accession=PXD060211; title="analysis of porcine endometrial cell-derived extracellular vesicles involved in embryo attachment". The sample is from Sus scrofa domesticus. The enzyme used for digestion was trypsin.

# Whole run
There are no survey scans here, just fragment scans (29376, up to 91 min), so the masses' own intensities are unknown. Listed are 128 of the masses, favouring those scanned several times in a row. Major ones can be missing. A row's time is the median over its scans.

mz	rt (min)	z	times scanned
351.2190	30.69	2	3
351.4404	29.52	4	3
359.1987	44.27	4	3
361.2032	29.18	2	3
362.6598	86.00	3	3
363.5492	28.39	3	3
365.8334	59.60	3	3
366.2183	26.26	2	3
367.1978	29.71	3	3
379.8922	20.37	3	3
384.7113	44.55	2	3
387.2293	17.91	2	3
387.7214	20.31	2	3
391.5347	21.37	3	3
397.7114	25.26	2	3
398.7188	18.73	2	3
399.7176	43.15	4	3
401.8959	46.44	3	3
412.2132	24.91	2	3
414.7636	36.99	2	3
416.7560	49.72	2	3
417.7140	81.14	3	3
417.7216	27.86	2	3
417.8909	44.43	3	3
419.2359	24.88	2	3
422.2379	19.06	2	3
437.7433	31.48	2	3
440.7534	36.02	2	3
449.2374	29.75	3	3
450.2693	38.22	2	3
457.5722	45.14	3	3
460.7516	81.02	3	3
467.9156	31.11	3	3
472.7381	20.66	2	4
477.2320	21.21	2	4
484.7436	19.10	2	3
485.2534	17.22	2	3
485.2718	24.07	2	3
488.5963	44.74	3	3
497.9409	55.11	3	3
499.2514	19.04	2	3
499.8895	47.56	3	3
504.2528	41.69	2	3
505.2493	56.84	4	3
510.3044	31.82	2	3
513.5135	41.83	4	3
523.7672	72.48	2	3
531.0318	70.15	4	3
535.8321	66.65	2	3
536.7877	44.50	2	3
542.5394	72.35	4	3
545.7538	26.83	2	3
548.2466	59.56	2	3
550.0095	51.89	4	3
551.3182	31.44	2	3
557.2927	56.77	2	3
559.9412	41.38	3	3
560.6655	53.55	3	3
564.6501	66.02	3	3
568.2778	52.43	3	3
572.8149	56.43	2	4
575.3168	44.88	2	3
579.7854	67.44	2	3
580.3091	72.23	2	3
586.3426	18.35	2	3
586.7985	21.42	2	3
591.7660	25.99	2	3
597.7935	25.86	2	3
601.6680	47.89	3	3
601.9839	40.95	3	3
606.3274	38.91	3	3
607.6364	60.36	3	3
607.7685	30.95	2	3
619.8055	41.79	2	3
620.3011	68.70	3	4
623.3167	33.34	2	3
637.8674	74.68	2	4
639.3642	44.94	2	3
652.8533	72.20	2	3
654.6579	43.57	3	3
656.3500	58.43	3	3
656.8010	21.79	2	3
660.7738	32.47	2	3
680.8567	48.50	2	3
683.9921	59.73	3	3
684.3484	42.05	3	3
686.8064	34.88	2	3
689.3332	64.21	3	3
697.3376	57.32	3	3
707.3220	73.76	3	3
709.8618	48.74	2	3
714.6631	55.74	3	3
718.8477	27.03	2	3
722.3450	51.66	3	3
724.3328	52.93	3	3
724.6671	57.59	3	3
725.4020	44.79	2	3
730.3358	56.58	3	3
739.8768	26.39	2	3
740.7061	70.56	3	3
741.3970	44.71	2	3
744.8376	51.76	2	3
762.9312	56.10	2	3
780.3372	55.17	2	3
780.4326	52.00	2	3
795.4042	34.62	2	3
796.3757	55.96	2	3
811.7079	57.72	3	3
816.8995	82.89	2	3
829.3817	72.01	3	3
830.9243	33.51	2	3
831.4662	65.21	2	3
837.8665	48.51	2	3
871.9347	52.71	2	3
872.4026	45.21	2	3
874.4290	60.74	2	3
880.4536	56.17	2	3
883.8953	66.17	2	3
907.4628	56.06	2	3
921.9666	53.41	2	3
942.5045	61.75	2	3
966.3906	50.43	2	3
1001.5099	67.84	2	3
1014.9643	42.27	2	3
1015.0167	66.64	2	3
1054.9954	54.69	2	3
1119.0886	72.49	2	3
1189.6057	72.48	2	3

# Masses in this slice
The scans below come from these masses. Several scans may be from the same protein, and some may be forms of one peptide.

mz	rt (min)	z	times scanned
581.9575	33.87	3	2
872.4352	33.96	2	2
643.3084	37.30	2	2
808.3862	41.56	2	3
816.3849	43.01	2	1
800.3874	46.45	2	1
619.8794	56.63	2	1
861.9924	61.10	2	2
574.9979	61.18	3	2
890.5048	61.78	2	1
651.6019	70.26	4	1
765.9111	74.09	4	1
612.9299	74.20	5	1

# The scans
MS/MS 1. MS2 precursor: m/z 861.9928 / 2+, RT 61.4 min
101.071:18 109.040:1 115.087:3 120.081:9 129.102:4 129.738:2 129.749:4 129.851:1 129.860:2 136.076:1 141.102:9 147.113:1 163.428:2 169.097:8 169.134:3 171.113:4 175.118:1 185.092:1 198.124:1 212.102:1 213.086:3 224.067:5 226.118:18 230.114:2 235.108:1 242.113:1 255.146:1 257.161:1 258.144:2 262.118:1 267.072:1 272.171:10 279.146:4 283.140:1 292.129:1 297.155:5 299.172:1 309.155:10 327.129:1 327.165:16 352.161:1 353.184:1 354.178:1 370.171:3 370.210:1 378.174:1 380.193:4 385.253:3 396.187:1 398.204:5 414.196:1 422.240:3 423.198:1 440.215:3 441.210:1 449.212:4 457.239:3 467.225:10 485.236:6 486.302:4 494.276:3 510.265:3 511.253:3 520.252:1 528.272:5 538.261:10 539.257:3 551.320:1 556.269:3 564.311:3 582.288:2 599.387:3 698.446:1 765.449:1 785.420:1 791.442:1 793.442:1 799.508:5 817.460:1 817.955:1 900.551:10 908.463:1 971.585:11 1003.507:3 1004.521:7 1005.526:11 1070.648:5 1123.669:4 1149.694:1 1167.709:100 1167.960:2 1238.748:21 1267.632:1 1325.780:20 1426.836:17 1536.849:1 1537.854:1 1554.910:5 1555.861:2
Annotated peaks: y1 +R (175.118), y2 +P (272.171), y3 +I (385.253), y4 +T (486.302), y5 +I (599.387), y6 +V (698.446), y7 +T (799.508), y8 +T (900.551), y9 +A (971.585), y10 +V (1070.648), y11 +P (1167.709), y12 +A (1238.748), y13 +S (1325.780), y14 +T (1426.836), b2 +AP (169.097), b3 +Q (297.155), b4 +T (398.204), b5 +S (485.236), b6 +A (556.269), y2-NH3 (255.146), y11-H2O (1149.694), y15-H2O (1536.849), y15-NH3 (1537.854), y16-H2O²⁺ (817.460), y16-NH3²⁺ (817.955), b3-H2O (279.146), b4-H2O (380.193), b5-H2O (467.225), b6-H2O (538.261), a2 (141.102), a4 (370.210), a5 (457.239), internal VA (171.113), internal PQ-CO (198.124), internal QT-H2O (212.102), internal PQ (226.118), internal QT (230.114), internal PQT-H2O (309.155), internal PQT (327.165), internal PQTS (414.196), internal PQTSAP (582.288), Q immonium (101.071)
Sequence: APQTSAPVATTVITIPR (confident, 99%)
Source protein: a variant or close relative of Uncharacterized protein (A0A8D1PCL8)

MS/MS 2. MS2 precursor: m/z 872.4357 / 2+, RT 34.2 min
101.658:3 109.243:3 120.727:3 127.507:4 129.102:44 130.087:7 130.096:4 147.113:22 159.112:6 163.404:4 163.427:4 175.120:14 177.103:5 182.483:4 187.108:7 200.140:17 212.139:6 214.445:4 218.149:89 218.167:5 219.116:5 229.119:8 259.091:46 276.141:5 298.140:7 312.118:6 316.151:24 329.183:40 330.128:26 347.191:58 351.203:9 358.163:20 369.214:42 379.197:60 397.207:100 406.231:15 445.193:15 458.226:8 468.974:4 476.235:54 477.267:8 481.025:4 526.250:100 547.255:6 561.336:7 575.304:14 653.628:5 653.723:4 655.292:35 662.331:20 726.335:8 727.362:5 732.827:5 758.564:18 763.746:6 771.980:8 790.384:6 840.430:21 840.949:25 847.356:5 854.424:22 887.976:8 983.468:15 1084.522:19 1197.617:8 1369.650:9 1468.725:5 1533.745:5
Annotated peaks: y1 +K (147.113), y2 +A (218.149), y4 +ST (406.231), y5 +A (477.267), y7 +SY (727.362), y10 +GAQ (983.468), y11 +T (1084.522), y12 +I (1197.617), y14 +GD (1369.650), y15 +V (1468.725), b2 +KM[Oxidation] (276.141), b5 +VGD (547.255), y1-H2O (129.102), y1-NH3 (130.087), y2-H2O (200.140), b2-CH4SO (212.139), b16-CH4SO (1533.745), b16-H2O²⁺ (790.384), p-CH4SO²⁺ (840.430)
Sequence: KM[Oxidation]VGDITGAQSYASTAK (confident, 99%)
Source protein: a variant or close relative of Uncharacterized protein (A0A8D1PCL8)

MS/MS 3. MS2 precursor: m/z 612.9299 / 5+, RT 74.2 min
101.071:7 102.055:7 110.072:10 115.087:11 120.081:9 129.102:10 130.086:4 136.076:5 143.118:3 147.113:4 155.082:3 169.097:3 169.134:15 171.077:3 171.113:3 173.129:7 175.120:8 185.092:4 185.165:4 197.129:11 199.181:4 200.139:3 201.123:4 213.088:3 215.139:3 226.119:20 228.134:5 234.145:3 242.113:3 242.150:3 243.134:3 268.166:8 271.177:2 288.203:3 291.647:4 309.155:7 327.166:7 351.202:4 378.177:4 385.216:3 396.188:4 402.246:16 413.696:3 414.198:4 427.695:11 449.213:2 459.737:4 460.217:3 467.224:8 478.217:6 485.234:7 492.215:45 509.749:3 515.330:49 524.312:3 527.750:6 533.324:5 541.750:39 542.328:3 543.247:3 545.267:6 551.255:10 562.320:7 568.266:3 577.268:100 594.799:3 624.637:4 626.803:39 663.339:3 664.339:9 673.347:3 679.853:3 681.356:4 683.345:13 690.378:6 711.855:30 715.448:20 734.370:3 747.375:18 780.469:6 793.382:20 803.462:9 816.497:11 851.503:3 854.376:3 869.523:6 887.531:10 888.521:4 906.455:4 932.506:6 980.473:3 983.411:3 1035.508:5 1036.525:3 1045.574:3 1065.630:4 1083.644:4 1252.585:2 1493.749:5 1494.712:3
Annotated peaks: y1 +R (175.120), y2 +I (288.203), y3 +N (402.246), y4 +I (515.330), y6 +TV (715.448), y7 +T (816.497), y8 +A (887.531), y10 +PV (1083.644), y10²⁺ (542.328), b6 (854.376), b6²⁺ (427.695), b7²⁺ +E (492.215), b8²⁺ +V (541.750), b9²⁺ +A (577.268), b10²⁺ +V (626.803), b11²⁺ +L (683.345), b12²⁺ +G (711.855), b13 +A (1493.749), b13²⁺ (747.375), y2-NH3 (271.177), y3-NH3 (385.216), y8-H2O (869.523), y10-H2O (1065.630), y10-H2O²⁺ (533.324), b9-H2O²⁺ (568.266), b18-H2O²⁺ (980.473), internal VA-CO (143.118), internal AP (169.097), internal PV-CO (169.134), internal VA (171.113), internal TV-CO (173.129), internal PV (197.129), internal IN-CO (200.139), internal TV (201.123), internal PQ (226.119), internal IN (228.134), internal LGA (242.150), internal APV (268.166), internal PQT-H2O (309.155), internal PQT (327.166), internal PQTS (414.198), internal PQTSA (485.234), Q immonium (101.071), E immonium (102.055), H immonium (110.072)
Sequence: [Acetyl]-M[Oxidation]LREEHEVAVLGAPQTSAPVATTVINIR (confident, 99%)
Source protein: Uncharacterized protein (A0A8D1PCL8)

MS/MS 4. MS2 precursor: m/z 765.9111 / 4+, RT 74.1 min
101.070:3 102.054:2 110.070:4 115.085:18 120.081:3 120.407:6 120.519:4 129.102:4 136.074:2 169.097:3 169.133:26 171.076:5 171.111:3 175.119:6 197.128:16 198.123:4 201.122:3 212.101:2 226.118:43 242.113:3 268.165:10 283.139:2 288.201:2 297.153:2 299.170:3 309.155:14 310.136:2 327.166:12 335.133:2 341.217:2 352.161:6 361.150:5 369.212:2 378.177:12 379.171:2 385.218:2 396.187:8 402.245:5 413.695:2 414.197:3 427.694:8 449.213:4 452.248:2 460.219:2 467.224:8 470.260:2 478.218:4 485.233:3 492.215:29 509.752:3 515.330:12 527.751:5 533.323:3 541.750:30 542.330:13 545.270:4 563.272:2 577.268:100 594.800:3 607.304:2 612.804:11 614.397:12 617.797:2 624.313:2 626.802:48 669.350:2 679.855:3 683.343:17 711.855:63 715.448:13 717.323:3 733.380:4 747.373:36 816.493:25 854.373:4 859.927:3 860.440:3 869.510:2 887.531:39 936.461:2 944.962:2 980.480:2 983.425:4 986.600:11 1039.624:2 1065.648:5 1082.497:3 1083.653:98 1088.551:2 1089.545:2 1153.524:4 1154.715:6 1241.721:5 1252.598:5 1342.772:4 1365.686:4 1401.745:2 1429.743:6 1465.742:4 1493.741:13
Same neutral mass as scan 3, at another charge and at about the same time. The peaks in common include scan 3's y2, y3, y4, y6, y7, y8, y10 and y10²⁺.
Annotated peaks: y1 +R (175.119), y2 +I (288.201), y3 +N (402.245), y4 +I (515.330), y5 +V (614.397), y6 +T (715.448), y7 +T (816.493), y8 +A (887.531), y9 +V (986.600), y10 +P (1083.653), y10²⁺ (542.330), y12 +SA (1241.721), y13 +T (1342.772), b5 (717.323), b6 +H (854.373), b6²⁺ (427.694), b7 +E (983.425), b7²⁺ (492.215), b8 +V (1082.497), b8²⁺ (541.750), b9 +A (1153.524), b9²⁺ (577.268), b10 +V (1252.598), b10²⁺ (626.802), b11 +L (1365.686), b11²⁺ (683.343), b12²⁺ +G (711.855), b13 +A (1493.741), b13²⁺ (747.373), b15²⁺ +PQ (859.927), b16³⁺ +T (607.304), y3-NH3 (385.218), y10-H2O (1065.648), y10-H2O²⁺ (533.323), b10-H2O²⁺ (617.797), b13-CH4SO (1429.743), b17-H2O²⁺ (944.962), b18-H2O²⁺ (980.480), a13 (1465.742), internal AP (169.097), internal PV-CO (169.133), internal VA (171.111), internal PV (197.128), internal PQ-CO (198.123), internal TV (201.122), internal PQ (226.118), internal APV (268.165), internal APQ (297.153), internal PQT-H2O (309.155), internal PQT (327.166), internal INI (341.217), internal PVAT (369.212), internal PQTS (414.197), internal PVATT (470.260), internal PQTSA (485.233), Q immonium (101.070), E immonium (102.054), H immonium (110.070)
Sequence: [Acetyl]-M[Oxidation]LREEHEVAVLGAPQTSAPVATTVINIR (confident, 99%)
Source protein: Uncharacterized protein (A0A8D1PCL8)

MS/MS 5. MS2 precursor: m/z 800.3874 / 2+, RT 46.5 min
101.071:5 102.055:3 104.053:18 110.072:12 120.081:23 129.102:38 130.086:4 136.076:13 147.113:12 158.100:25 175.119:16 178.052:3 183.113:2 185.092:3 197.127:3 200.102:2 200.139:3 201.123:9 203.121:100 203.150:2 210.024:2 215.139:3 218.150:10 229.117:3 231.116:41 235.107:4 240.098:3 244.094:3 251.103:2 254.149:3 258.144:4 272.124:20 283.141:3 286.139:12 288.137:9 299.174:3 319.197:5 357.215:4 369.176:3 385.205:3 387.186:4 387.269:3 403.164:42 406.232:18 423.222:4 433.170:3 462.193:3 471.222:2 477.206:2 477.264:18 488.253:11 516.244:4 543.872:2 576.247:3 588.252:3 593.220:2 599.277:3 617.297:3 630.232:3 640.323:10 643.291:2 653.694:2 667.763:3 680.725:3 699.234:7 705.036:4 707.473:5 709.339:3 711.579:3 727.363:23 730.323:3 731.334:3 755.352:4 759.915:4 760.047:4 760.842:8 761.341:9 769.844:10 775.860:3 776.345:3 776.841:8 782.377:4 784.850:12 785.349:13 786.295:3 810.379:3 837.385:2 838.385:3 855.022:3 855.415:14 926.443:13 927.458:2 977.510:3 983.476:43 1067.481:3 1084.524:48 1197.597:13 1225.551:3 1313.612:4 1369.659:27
Relative to scan 2, the neutral mass is about 144.10 Da lighter. Recurring here: that scan's y2, y4, y5, y7, y10, y11, y12 and y14. Moved by the same mass: that scan's b5 to 403.164 (b4 here).
Annotated peaks: y1 +K (147.113), y2 +A (218.150), y3 +T (319.197), y4 +S (406.232), y5 +A (477.264), y6 +Y (640.323), y7 +S (727.363), y8 +Q (855.415), y9 +A (926.443), y10 +G (983.476), y11 +T (1084.524), y12 +I (1197.597), y14 +GD (1369.659), b2 +MV (231.116), b3 +G (288.137), b4 +D (403.164), b5 +I (516.244), b6 +T (617.297), y1-H2O (129.102), y1-NH3 (130.086), y2-H2O (200.139), y2-NH3 (201.123), y7-H2O (709.339), y8-NH3 (838.385), b6-H2O (599.277), a2 (203.121), a5 (488.253), internal IT-H2O (197.127), internal AQ (200.102), internal IT (215.139), internal DI (229.117), internal YA (235.107), internal SY (251.103), internal VGD (272.124), internal GDI (286.139), internal VGDI (385.205), internal GDIT (387.186), Q immonium (101.071), M immonium (104.053), Y immonium (136.076)
Sequence: MVGDITGAQSYASTAK (confident, 99%)
Source protein: a variant or close relative of Uncharacterized protein (A0A8D1PCL8)

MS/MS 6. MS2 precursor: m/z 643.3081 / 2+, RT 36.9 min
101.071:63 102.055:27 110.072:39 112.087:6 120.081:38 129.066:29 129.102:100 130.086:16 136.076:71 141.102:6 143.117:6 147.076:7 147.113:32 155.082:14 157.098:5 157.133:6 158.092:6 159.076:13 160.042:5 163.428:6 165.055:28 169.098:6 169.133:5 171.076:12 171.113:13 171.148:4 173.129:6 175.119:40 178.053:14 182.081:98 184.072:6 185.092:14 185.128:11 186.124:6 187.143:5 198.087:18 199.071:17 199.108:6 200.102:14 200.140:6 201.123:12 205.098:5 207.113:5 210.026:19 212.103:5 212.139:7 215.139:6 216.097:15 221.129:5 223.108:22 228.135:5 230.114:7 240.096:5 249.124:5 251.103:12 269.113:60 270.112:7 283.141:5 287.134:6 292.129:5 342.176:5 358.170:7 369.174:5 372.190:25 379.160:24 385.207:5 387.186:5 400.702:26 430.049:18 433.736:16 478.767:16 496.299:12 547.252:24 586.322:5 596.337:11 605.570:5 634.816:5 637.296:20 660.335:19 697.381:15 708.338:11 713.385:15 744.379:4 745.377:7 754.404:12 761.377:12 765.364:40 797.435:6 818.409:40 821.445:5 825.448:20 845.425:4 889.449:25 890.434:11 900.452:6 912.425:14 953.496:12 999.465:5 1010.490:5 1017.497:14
Against scan 2, this peptide measures about 458.26 Da lighter. Recurring here: scan 2's b5. Moved by the same mass: that scan's y7 to 269.113 (y2 here), y15 to 1010.490 (y10 here).
Annotated peaks: y1 +Y (182.081), y2 +S (269.113), y10 (1010.490), b5 (547.252), b6 +I (660.335), b7 +T (761.377), b8 +G (818.409), b9 +A (889.449), b10 +Q (1017.497), y2-H2O (251.103), y3-H2O (379.160), b2-CH4SO (212.139), b6-CH4SO (596.337), b7-H2O²⁺ (372.190), b8-CH4SO (754.404), b8-H2O²⁺ (400.702), b9-CH4SO (825.448), internal TGA-H2O (212.103), internal TGA (230.114), internal AQS (287.134), internal TGAQ (358.170), internal VGDI (385.207), internal GDIT (387.186), Q immonium (101.071), Y immonium (136.076)
Sequence: KM[Oxidation]VGDITGAQSY (confident, 99%)
Source protein: a variant or close relative of Uncharacterized protein (A0A8D1PCL8)

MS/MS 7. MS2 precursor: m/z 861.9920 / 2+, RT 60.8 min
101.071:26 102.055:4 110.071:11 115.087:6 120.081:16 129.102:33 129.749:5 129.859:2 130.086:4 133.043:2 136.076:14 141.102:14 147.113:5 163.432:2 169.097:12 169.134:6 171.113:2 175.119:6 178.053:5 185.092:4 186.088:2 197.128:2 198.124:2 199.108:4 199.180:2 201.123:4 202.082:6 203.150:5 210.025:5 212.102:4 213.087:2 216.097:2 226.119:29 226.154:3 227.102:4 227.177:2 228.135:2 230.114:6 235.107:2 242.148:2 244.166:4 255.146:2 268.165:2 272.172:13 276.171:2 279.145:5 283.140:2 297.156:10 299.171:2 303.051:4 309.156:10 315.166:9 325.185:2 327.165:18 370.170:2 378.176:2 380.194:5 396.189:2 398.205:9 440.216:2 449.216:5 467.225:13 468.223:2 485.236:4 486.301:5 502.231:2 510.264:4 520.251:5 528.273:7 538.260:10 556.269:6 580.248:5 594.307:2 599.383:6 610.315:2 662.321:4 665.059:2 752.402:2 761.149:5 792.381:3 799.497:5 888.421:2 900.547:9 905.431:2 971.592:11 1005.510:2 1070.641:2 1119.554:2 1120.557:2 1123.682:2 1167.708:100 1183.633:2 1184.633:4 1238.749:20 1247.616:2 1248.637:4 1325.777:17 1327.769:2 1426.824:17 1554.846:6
The same precursor as scan 1. The peaks in common include that scan's y7, y8, y9, y10, y11, y12, y13 and y14.
Annotated peaks: y1 +R (175.119), y2 +P (272.172), y4 +TI (486.301), y5 +I (599.383), y7 +TV (799.497), y8 +T (900.547), y9 +A (971.592), y10 +V (1070.641), y11 +P (1167.708), y12 +A (1238.749), y13 +S (1325.777), y14 +T (1426.824), b2 +AP (169.097), b3 +Q (297.156), b4 +T (398.205), b5 +S (485.236), b6 +A (556.269), b8 +PV (752.402), y2-NH3 (255.146), b3-H2O (279.145), b4-H2O (380.194), b5-H2O (467.225), b6-H2O (538.260), a2 (141.102), internal PV-CO (169.134), internal VA (171.113), internal PV (197.128), internal PQ-CO (198.124), internal TV (201.123), internal QT-H2O (212.102), internal PQ (226.119), internal QT (230.114), internal APV (268.165), internal PQT-H2O (309.156), internal PQT (327.165), Q immonium (101.071)
Sequence: APQTSAPVATTVITIPR (confident, 99%)
Source protein: a variant or close relative of Uncharacterized protein (A0A8D1PCL8)

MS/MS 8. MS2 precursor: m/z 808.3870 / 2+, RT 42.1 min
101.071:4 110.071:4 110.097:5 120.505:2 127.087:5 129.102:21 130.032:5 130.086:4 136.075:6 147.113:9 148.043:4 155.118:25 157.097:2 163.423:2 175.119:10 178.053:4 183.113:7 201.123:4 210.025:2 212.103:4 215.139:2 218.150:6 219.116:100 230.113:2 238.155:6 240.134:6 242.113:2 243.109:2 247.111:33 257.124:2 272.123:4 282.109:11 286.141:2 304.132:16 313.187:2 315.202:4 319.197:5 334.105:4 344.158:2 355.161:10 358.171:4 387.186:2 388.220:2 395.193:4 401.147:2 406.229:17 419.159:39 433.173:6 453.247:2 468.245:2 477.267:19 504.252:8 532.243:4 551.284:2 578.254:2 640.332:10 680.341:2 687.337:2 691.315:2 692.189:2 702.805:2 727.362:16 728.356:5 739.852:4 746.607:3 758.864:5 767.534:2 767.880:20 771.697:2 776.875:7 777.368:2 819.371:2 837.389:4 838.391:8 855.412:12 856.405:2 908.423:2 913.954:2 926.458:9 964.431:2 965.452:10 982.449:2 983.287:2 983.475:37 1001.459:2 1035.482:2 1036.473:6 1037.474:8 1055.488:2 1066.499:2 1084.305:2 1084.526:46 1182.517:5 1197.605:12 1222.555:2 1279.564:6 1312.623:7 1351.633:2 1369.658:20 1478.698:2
Relative to scan 5, the neutral mass is about 16.00 Da heavier. Recurring here: scan 5's y6, y7, y8, y9, y10, y11, y12 and y14. Moved by the same mass: scan 5's b2 to 247.111, b3 to 304.132, b4 to 419.159, b5 to 532.243.
Annotated peaks: y1 +K (147.113), y2 +A (218.150), y3 +T (319.197), y4 +S (406.229), y5 +A (477.267), y6 +Y (640.332), y7 +S (727.362), y8 +Q (855.412), y9 +A (926.458), y10 +G (983.475), y11 +T (1084.526), y12 +I (1197.605), y14 +GD (1369.658), b2 +M[Oxidation]V (247.111), b3 +G (304.132), b4 +D (419.159), b5 +I (532.243), y1-H2O (129.102), y1-NH3 (130.086), y2-NH3 (201.123), y4-H2O (388.220), y8-NH3 (838.391), b2-CH4SO (183.113), b3-CH4SO (240.134), b4-CH4SO (355.161), b4-H2O (401.147), b5-CH4SO (468.245), b13-H2O (1279.564), a2 (219.116), a5 (504.252), internal VG (157.097), internal TGA-H2O (212.103), internal IT (215.139), internal TGA (230.113), internal GAQ (257.124), internal VGD (272.123), internal GDI (286.141), internal GAQS (344.158), internal TGAQ (358.171), internal GDIT (387.186), Q immonium (101.071), Y immonium (136.075)
Sequence: M[Oxidation]VGDITGAQSYASTAK (confident, 99%)
Source protein: a variant or close relative of Uncharacterized protein (A0A8D1PCL8)

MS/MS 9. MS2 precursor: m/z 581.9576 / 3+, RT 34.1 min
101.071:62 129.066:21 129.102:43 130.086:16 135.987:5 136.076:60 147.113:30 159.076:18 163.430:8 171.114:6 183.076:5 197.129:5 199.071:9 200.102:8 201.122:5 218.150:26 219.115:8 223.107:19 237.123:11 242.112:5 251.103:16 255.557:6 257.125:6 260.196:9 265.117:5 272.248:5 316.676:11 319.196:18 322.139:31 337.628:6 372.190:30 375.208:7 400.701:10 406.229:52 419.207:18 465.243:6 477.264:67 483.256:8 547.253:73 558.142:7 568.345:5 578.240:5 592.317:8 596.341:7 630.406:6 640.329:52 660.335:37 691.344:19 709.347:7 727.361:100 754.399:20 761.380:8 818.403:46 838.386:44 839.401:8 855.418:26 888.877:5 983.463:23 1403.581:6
Same neutral mass as scan 2, in a different charge state and at about the same time. Shared peaks include that scan's b5, y1, y2, y4, y5, y7 and y10.
Annotated peaks: y1 +K (147.113), y2 +A (218.150), y3 +T (319.196), y4 +S (406.229), y5 +A (477.264), y6 +Y (640.329), y7 +S (727.361), y8 +Q (855.418), y10 +GA (983.463), b3 +KM[Oxidation]V (375.208), b5 +GD (547.253), b6 +I (660.335), b7 +T (761.380), b8 +G (818.403), y1-H2O (129.102), y1-NH3 (130.086), y2-NH3 (201.122), y7-H2O (709.347), y8-NH3 (838.386), y8-H2O²⁺ (419.207), b5-CH4SO (483.256), b6-CH4SO (596.341), b7-H2O²⁺ (372.190), b8-H2O²⁺ (400.701), internal GA (129.066), internal TG (159.076), internal AQ (200.102), internal SY-CO (223.107), internal SY (251.103), internal GAQ (257.125), internal SYA (322.139), Q immonium (101.071), Y immonium (136.076)
Sequence: KM[Oxidation]VGDITGAQSYASTAK (confident, 99%)
Source protein: a variant or close relative of Uncharacterized protein (A0A8D1PCL8)

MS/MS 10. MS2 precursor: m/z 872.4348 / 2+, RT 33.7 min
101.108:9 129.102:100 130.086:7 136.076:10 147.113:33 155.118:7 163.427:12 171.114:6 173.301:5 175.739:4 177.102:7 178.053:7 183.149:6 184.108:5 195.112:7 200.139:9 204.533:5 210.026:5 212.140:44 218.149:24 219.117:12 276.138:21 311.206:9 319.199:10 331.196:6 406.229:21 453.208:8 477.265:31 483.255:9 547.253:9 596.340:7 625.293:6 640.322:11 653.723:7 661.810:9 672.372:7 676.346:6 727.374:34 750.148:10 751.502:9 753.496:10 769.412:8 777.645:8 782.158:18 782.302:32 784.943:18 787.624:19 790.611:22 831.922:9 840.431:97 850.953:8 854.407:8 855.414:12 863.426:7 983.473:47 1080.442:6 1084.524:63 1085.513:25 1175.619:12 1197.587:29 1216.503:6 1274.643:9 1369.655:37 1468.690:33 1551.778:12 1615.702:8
Same precursor as scan 2. The peaks in common include that scan's y1, y2, y4, y5, y7, y10, y11 and y14.
Annotated peaks: y1 +K (147.113), y2 +A (218.149), y3 +T (319.199), y4 +S (406.229), y5 +A (477.265), y6 +Y (640.322), y7 +S (727.374), y8 +Q (855.414), y10 +GA (983.473), y11 +T (1084.524), y12 +I (1197.587), y14 +GD (1369.655), b2 +KM[Oxidation] (276.138), b5 +VGD (547.253), y1-H2O (129.102), y1-NH3 (130.086), y2-H2O (200.139), b2-CH4SO (212.140), b3-CH4SO (311.206), b5-CH4SO (483.255), b6-CH4SO (596.340), b12-H2O²⁺ (625.293), a1 (101.108), p-CH4SO²⁺ (840.431), p-H2O²⁺ (863.426), Y immonium (136.076)
Sequence: KM[Oxidation]VGDITGAQSYASTAK (confident, 99%)
Source protein: a variant or close relative of Uncharacterized protein (A0A8D1PCL8)

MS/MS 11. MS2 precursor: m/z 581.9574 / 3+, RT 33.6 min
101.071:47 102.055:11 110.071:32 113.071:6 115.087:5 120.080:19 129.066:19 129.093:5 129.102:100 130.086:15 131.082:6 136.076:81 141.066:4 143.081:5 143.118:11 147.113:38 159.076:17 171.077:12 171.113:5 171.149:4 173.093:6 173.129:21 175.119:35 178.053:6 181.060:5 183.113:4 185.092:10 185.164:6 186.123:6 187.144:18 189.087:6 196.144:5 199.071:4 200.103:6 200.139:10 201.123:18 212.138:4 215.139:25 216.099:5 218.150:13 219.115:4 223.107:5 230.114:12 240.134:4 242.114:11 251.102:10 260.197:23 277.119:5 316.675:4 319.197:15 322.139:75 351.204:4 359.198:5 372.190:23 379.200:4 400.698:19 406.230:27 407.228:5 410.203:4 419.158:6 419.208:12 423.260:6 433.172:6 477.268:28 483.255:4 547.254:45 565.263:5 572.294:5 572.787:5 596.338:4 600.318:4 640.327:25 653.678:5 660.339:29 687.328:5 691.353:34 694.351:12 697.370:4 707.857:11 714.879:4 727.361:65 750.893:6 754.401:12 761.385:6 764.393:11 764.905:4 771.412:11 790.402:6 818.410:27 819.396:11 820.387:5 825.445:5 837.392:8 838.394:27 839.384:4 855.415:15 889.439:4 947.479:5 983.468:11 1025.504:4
Same precursor as scan 9. Shared peaks include scan 9's y2, y3, y4, y5, y6, y7, y8 and y10.
Annotated peaks: y1 +K (147.113), y2 +A (218.150), y3 +T (319.197), y4 +S (406.230), y5 +A (477.268), y6 +Y (640.327), y7 +S (727.361), y8 +Q (855.415), y10 +GA (983.468), b5 (547.254), b6 +I (660.339), b7 +T (761.385), b8 +G (818.410), b9 +A (889.439), y1-H2O (129.102), y1-NH3 (130.086), y2-H2O (200.139), y2-NH3 (201.123), y8-NH3 (838.394), y8-H2O²⁺ (419.208), b2-CH4SO (212.138), b5-CH4SO (483.255), b6-CH4SO (596.338), b7-H2O²⁺ (372.190), b8-H2O²⁺ (400.698), b9-CH4SO (825.445), internal TGA (230.114), internal SYA (322.139), internal M[Oxidation]VGD (419.158), Q immonium (101.071), Y immonium (136.076)
Sequence: KM[Oxidation]VGDITGAQSYASTAK (confident, 99%)
Source protein: a variant or close relative of Uncharacterized protein (A0A8D1PCL8)

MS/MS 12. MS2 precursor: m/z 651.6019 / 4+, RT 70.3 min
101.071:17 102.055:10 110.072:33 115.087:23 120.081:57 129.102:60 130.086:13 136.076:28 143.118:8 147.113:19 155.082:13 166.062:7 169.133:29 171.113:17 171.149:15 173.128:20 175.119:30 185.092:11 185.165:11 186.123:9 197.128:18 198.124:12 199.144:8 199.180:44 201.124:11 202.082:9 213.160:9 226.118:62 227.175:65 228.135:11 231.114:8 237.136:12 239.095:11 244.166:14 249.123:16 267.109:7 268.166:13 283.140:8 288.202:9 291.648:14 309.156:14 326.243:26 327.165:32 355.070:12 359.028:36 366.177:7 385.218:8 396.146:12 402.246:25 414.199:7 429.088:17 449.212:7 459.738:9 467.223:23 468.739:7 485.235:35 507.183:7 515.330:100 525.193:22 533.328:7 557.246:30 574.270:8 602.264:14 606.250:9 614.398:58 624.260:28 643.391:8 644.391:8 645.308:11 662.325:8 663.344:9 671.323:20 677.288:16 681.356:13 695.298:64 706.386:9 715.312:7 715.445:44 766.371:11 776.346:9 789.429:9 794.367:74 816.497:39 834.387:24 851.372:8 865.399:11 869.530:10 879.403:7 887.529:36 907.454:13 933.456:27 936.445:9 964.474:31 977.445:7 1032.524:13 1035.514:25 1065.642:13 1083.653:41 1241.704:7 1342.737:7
Annotated peaks: y1 +R (175.119), y2 +I (288.202), y3 +N (402.246), y4 +I (515.330), y5 +V (614.398), y6 +T (715.445), y7 +T (816.497), y8 +A (887.529), y10 +PV (1083.653), b4 (525.193), b5 +V (624.260), b6 +A (695.298), b7 +V (794.367), b8 +L (907.454), b9 +G (964.474), b10 +A (1035.514), y3-NH3 (385.218), y10-H2O (1065.642), y10-H2O²⁺ (533.328), b4-H2O (507.183), b5-H2O (606.250), b6-H2O (677.288), a1 (102.055), a7 (766.371), internal GAP (226.118), internal APV (268.166), internal PQT-H2O (309.156), internal PQT (327.165), internal HEV (366.177), internal PQTS (414.199), internal PQTSA (485.235), Q immonium (101.071), H immonium (110.072)
Sequence: EEHEVAVLGAPQTSAPVATTVINIR as its M+1 isotope (confident, 98%)
Source protein: Uncharacterized protein (A0A8D1PCL8)

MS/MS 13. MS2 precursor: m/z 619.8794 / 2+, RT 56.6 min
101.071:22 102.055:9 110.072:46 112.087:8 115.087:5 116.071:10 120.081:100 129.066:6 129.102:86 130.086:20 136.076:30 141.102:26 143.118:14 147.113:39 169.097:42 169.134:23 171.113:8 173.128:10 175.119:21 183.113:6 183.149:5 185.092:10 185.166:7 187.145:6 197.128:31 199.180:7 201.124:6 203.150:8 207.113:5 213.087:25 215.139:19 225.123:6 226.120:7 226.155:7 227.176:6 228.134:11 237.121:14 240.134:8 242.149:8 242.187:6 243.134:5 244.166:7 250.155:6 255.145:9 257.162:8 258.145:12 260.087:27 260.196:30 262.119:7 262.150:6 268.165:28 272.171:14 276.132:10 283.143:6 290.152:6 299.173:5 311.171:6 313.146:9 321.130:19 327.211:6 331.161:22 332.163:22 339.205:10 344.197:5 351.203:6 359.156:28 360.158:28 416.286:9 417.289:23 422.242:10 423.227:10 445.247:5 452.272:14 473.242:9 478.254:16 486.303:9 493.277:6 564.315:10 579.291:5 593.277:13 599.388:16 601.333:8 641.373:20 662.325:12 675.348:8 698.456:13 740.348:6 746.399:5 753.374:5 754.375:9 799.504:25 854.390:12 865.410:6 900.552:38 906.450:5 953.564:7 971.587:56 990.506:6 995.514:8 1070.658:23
Relative to scan 7, this peptide measures about 484.23 Da lighter. The peaks in common include that scan's y1, y2, y4, y5, y7, y8, y9 and y10.
Annotated peaks: y1 +R (175.119), y2 +P (272.171), y4 +TI (486.303), y5 +I (599.388), y6 +V (698.456), y7 +T (799.504), y8 +T (900.552), y9 +A (971.587), y10 +V (1070.658), b2 +AP (169.097), b3 +V (268.165), b4 +A (339.205), y2-NH3 (255.145), b3-H2O (250.155), b5-H2O (422.242), a2 (141.102), R-NH3 immonium (112.087)
Sequence: APVATTVITIPR (confident, 99%)
Source protein: a variant or close relative of Uncharacterized protein (A0A8D1PCL8)

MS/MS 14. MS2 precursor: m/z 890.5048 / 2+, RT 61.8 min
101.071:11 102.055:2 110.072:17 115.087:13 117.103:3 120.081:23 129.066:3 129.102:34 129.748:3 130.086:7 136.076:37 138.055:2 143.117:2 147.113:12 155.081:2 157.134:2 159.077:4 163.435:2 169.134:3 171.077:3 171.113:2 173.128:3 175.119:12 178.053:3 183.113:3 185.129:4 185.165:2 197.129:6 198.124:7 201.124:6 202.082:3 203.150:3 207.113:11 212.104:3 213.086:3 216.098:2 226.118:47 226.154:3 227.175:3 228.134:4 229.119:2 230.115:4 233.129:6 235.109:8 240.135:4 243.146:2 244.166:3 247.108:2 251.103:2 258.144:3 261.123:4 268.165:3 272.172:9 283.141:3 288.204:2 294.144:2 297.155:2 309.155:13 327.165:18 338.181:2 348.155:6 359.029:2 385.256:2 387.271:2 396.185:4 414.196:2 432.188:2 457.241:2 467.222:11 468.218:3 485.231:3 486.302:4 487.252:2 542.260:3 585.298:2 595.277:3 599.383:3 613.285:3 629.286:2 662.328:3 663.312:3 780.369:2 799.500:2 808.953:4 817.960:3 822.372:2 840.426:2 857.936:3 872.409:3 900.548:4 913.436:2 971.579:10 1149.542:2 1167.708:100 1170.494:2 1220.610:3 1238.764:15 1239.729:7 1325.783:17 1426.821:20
Relative to scan 1, the neutral mass is about 57.02 Da heavier. Recurring here: scan 1's y5, y7, y8, y9, y11, y12, y13 and y14. Moved by the same mass: that scan's b2 to 226.118 (b3 here), b5 to 542.260 (b6 here), b6 to 613.285 (b7 here).
Annotated peaks: y1 +R (175.119), y2 +P (272.172), y3 +I (385.256), y4 +T (486.302), y5 +I (599.383), y7 +TV (799.500), y8 +T (900.548), y9 +A (971.579), y11 +PV (1167.708), y12 +A (1238.764), y13 +S (1325.783), y14 +T (1426.821), b2 +GA (129.066), b3 +P (226.118), b6 +QTS (542.260), b7 +A (613.285), y16-NH3²⁺ (817.960), b7-H2O (595.277), a2 (101.071), a3 (198.124), a7 (585.298), internal VA-CO (143.117), internal SA (159.077), internal PV-CO (169.134), internal VA (171.113), internal TV-CO (173.128), internal TV-H2O (183.113), internal PV (197.129), internal TV (201.124), internal QT-H2O (212.104), internal QT (230.115), internal APV (268.165), internal APQ (297.155), internal PQT-H2O (309.155), internal PQT (327.165), internal PQTS (414.196), internal PQTSA (485.231)
Sequence: GAPQTSAPVATTVITIPR (confident, 99%)
Source protein: a variant or close relative of Uncharacterized protein (A0A8D1PCL8)

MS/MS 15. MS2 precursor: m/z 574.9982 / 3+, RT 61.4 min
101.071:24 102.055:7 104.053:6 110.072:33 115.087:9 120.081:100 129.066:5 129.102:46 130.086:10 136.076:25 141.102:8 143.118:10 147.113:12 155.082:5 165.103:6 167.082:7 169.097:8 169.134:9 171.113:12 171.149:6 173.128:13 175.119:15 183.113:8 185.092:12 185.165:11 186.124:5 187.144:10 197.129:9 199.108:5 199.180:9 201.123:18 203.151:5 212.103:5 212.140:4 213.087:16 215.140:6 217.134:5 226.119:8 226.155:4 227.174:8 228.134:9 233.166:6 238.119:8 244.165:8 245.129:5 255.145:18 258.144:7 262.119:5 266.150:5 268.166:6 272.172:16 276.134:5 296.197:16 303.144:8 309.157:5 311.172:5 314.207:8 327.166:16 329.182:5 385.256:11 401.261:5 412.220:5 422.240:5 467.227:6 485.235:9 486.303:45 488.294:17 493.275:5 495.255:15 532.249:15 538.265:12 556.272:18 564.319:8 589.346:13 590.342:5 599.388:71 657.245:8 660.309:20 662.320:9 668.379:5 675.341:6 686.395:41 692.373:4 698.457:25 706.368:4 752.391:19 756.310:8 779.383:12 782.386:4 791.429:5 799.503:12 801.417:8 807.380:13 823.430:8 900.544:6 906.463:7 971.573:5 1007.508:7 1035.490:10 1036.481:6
Same neutral mass as scan 1, at another charge and at about the same time. Recurring here: that scan's y1, y2, y3, y4, y5, y6, y7 and y8.
Annotated peaks: y1 +R (175.119), y2 +P (272.172), y3 +I (385.256), y4 +T (486.303), y5 +I (599.388), y6 +V (698.457), y7 +T (799.503), y8 +T (900.544), b2 +AP (169.097), b5 +QTS (485.235), b6 +A (556.272), b8 +PV (752.391), b9 +A (823.430), y2-NH3 (255.145), b5-H2O (467.227), b6-H2O (538.265), b10-H2O (906.463), b11-H2O (1007.508), a2 (141.102), internal APV (268.166), internal TVI-H2O (296.197), internal PQT-H2O (309.157), internal TVI (314.207), internal PQT (327.166), Q immonium (101.071)
Sequence: APQTSAPVATTVITIPR (confident, 99%)
Source protein: a variant or close relative of Uncharacterized protein (A0A8D1PCL8)

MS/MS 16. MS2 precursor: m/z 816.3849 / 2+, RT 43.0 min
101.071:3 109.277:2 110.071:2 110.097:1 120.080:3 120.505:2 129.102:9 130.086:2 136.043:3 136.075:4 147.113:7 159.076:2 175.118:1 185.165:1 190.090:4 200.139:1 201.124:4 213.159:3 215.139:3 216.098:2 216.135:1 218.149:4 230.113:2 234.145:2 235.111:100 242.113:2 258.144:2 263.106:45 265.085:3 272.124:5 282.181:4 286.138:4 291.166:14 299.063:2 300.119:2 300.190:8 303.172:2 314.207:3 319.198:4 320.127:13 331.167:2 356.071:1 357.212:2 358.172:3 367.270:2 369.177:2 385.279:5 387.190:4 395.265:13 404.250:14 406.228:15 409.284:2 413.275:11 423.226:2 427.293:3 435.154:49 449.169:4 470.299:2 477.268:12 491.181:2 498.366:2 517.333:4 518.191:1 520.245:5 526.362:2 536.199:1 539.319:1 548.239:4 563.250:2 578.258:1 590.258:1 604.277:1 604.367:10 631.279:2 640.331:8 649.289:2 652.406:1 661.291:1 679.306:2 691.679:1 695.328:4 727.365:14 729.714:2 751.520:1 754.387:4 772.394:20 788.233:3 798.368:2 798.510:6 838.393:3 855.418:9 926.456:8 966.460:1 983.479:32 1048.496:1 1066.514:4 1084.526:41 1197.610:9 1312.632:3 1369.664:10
Against scan 5, this peptide measures about 32.00 Da heavier. Shared peaks include that scan's y6, y7, y8, y9, y10, y11, y12 and y14. Shifted by that mass: that scan's b2 to 263.106, b3 to 320.127, b4 to 435.154, b5 to 548.239, b6 to 649.289.
Annotated peaks: y1 +K (147.113), y2 +A (218.149), y3 +T (319.198), y4 +S (406.228), y5 +A (477.268), y6 +Y (640.331), y7 +S (727.365), y8 +Q (855.418), y9 +A (926.456), y10 +G (983.479), y11 +T (1084.526), y12 +I (1197.610), y13 +D (1312.632), y14 +G (1369.664), b2 +M[Dioxidation]V (263.106), b3 +G (320.127), b4 +D (435.154), b5 +I (548.239), b6 +T (649.289), y1-H2O (129.102), y1-NH3 (130.086), y2-H2O (200.139), y2-NH3 (201.124), y8-NH3 (838.393), y10-NH3 (966.460), y11-H2O (1066.514), b6-H2O (631.279), a1 (136.043), a2 (235.111), a5 (520.245), internal TG (159.076), internal IT (215.139), internal QS (216.098), internal TGA (230.113), internal VGD (272.124), internal GDI (286.138), internal TGAQ (358.172), internal GDIT (387.190), Q immonium (101.071), Y immonium (136.075)
Sequence: M[Dioxidation]VGDITGAQSYASTAK (probable, 85%) / another sequence or form (unlikely, 15%)
Source protein: a variant or close relative of Uncharacterized protein (A0A8D1PCL8)

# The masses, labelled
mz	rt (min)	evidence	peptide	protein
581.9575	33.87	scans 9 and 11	KM[Oxidation]VGDITGAQSYASTAK	a variant or close relative of Uncharacterized protein (A0A8D1PCL8)
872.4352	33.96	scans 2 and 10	KM[Oxidation]VGDITGAQSYASTAK	a variant or close relative of Uncharacterized protein (A0A8D1PCL8)
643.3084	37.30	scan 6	KM[Oxidation]VGDITGAQSY	a variant or close relative of Uncharacterized protein (A0A8D1PCL8)
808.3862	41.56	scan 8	M[Oxidation]VGDITGAQSYASTAK	a variant or close relative of Uncharacterized protein (A0A8D1PCL8)
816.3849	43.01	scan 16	M[Dioxidation]VGDITGAQSYASTAK	a variant or close relative of Uncharacterized protein (A0A8D1PCL8)
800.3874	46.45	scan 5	MVGDITGAQSYASTAK	a variant or close relative of Uncharacterized protein (A0A8D1PCL8)
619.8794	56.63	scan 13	APVATTVITIPR	a variant or close relative of Uncharacterized protein (A0A8D1PCL8)
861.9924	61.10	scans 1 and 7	APQTSAPVATTVITIPR	a variant or close relative of Uncharacterized protein (A0A8D1PCL8)
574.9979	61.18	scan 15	APQTSAPVATTVITIPR	a variant or close relative of Uncharacterized protein (A0A8D1PCL8)
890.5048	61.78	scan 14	GAPQTSAPVATTVITIPR	a variant or close relative of Uncharacterized protein (A0A8D1PCL8)
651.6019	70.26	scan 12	EEHEVAVLGAPQTSAPVATTVINIR as its M+1 isotope	Uncharacterized protein (A0A8D1PCL8)
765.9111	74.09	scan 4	[Acetyl]-M[Oxidation]LREEHEVAVLGAPQTSAPVATTVINIR	Uncharacterized protein (A0A8D1PCL8)
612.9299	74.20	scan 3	[Acetyl]-M[Oxidation]LREEHEVAVLGAPQTSAPVATTVINIR	Uncharacterized protein (A0A8D1PCL8)

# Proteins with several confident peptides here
- Scans 1, 2, 3, 4, 5, 6, 7, 8, 9, 10, 11, 12, 13, 14, 15 and 16: 8 peptides of Uncharacterized protein (A0A8D1PCL8) or of its close relatives.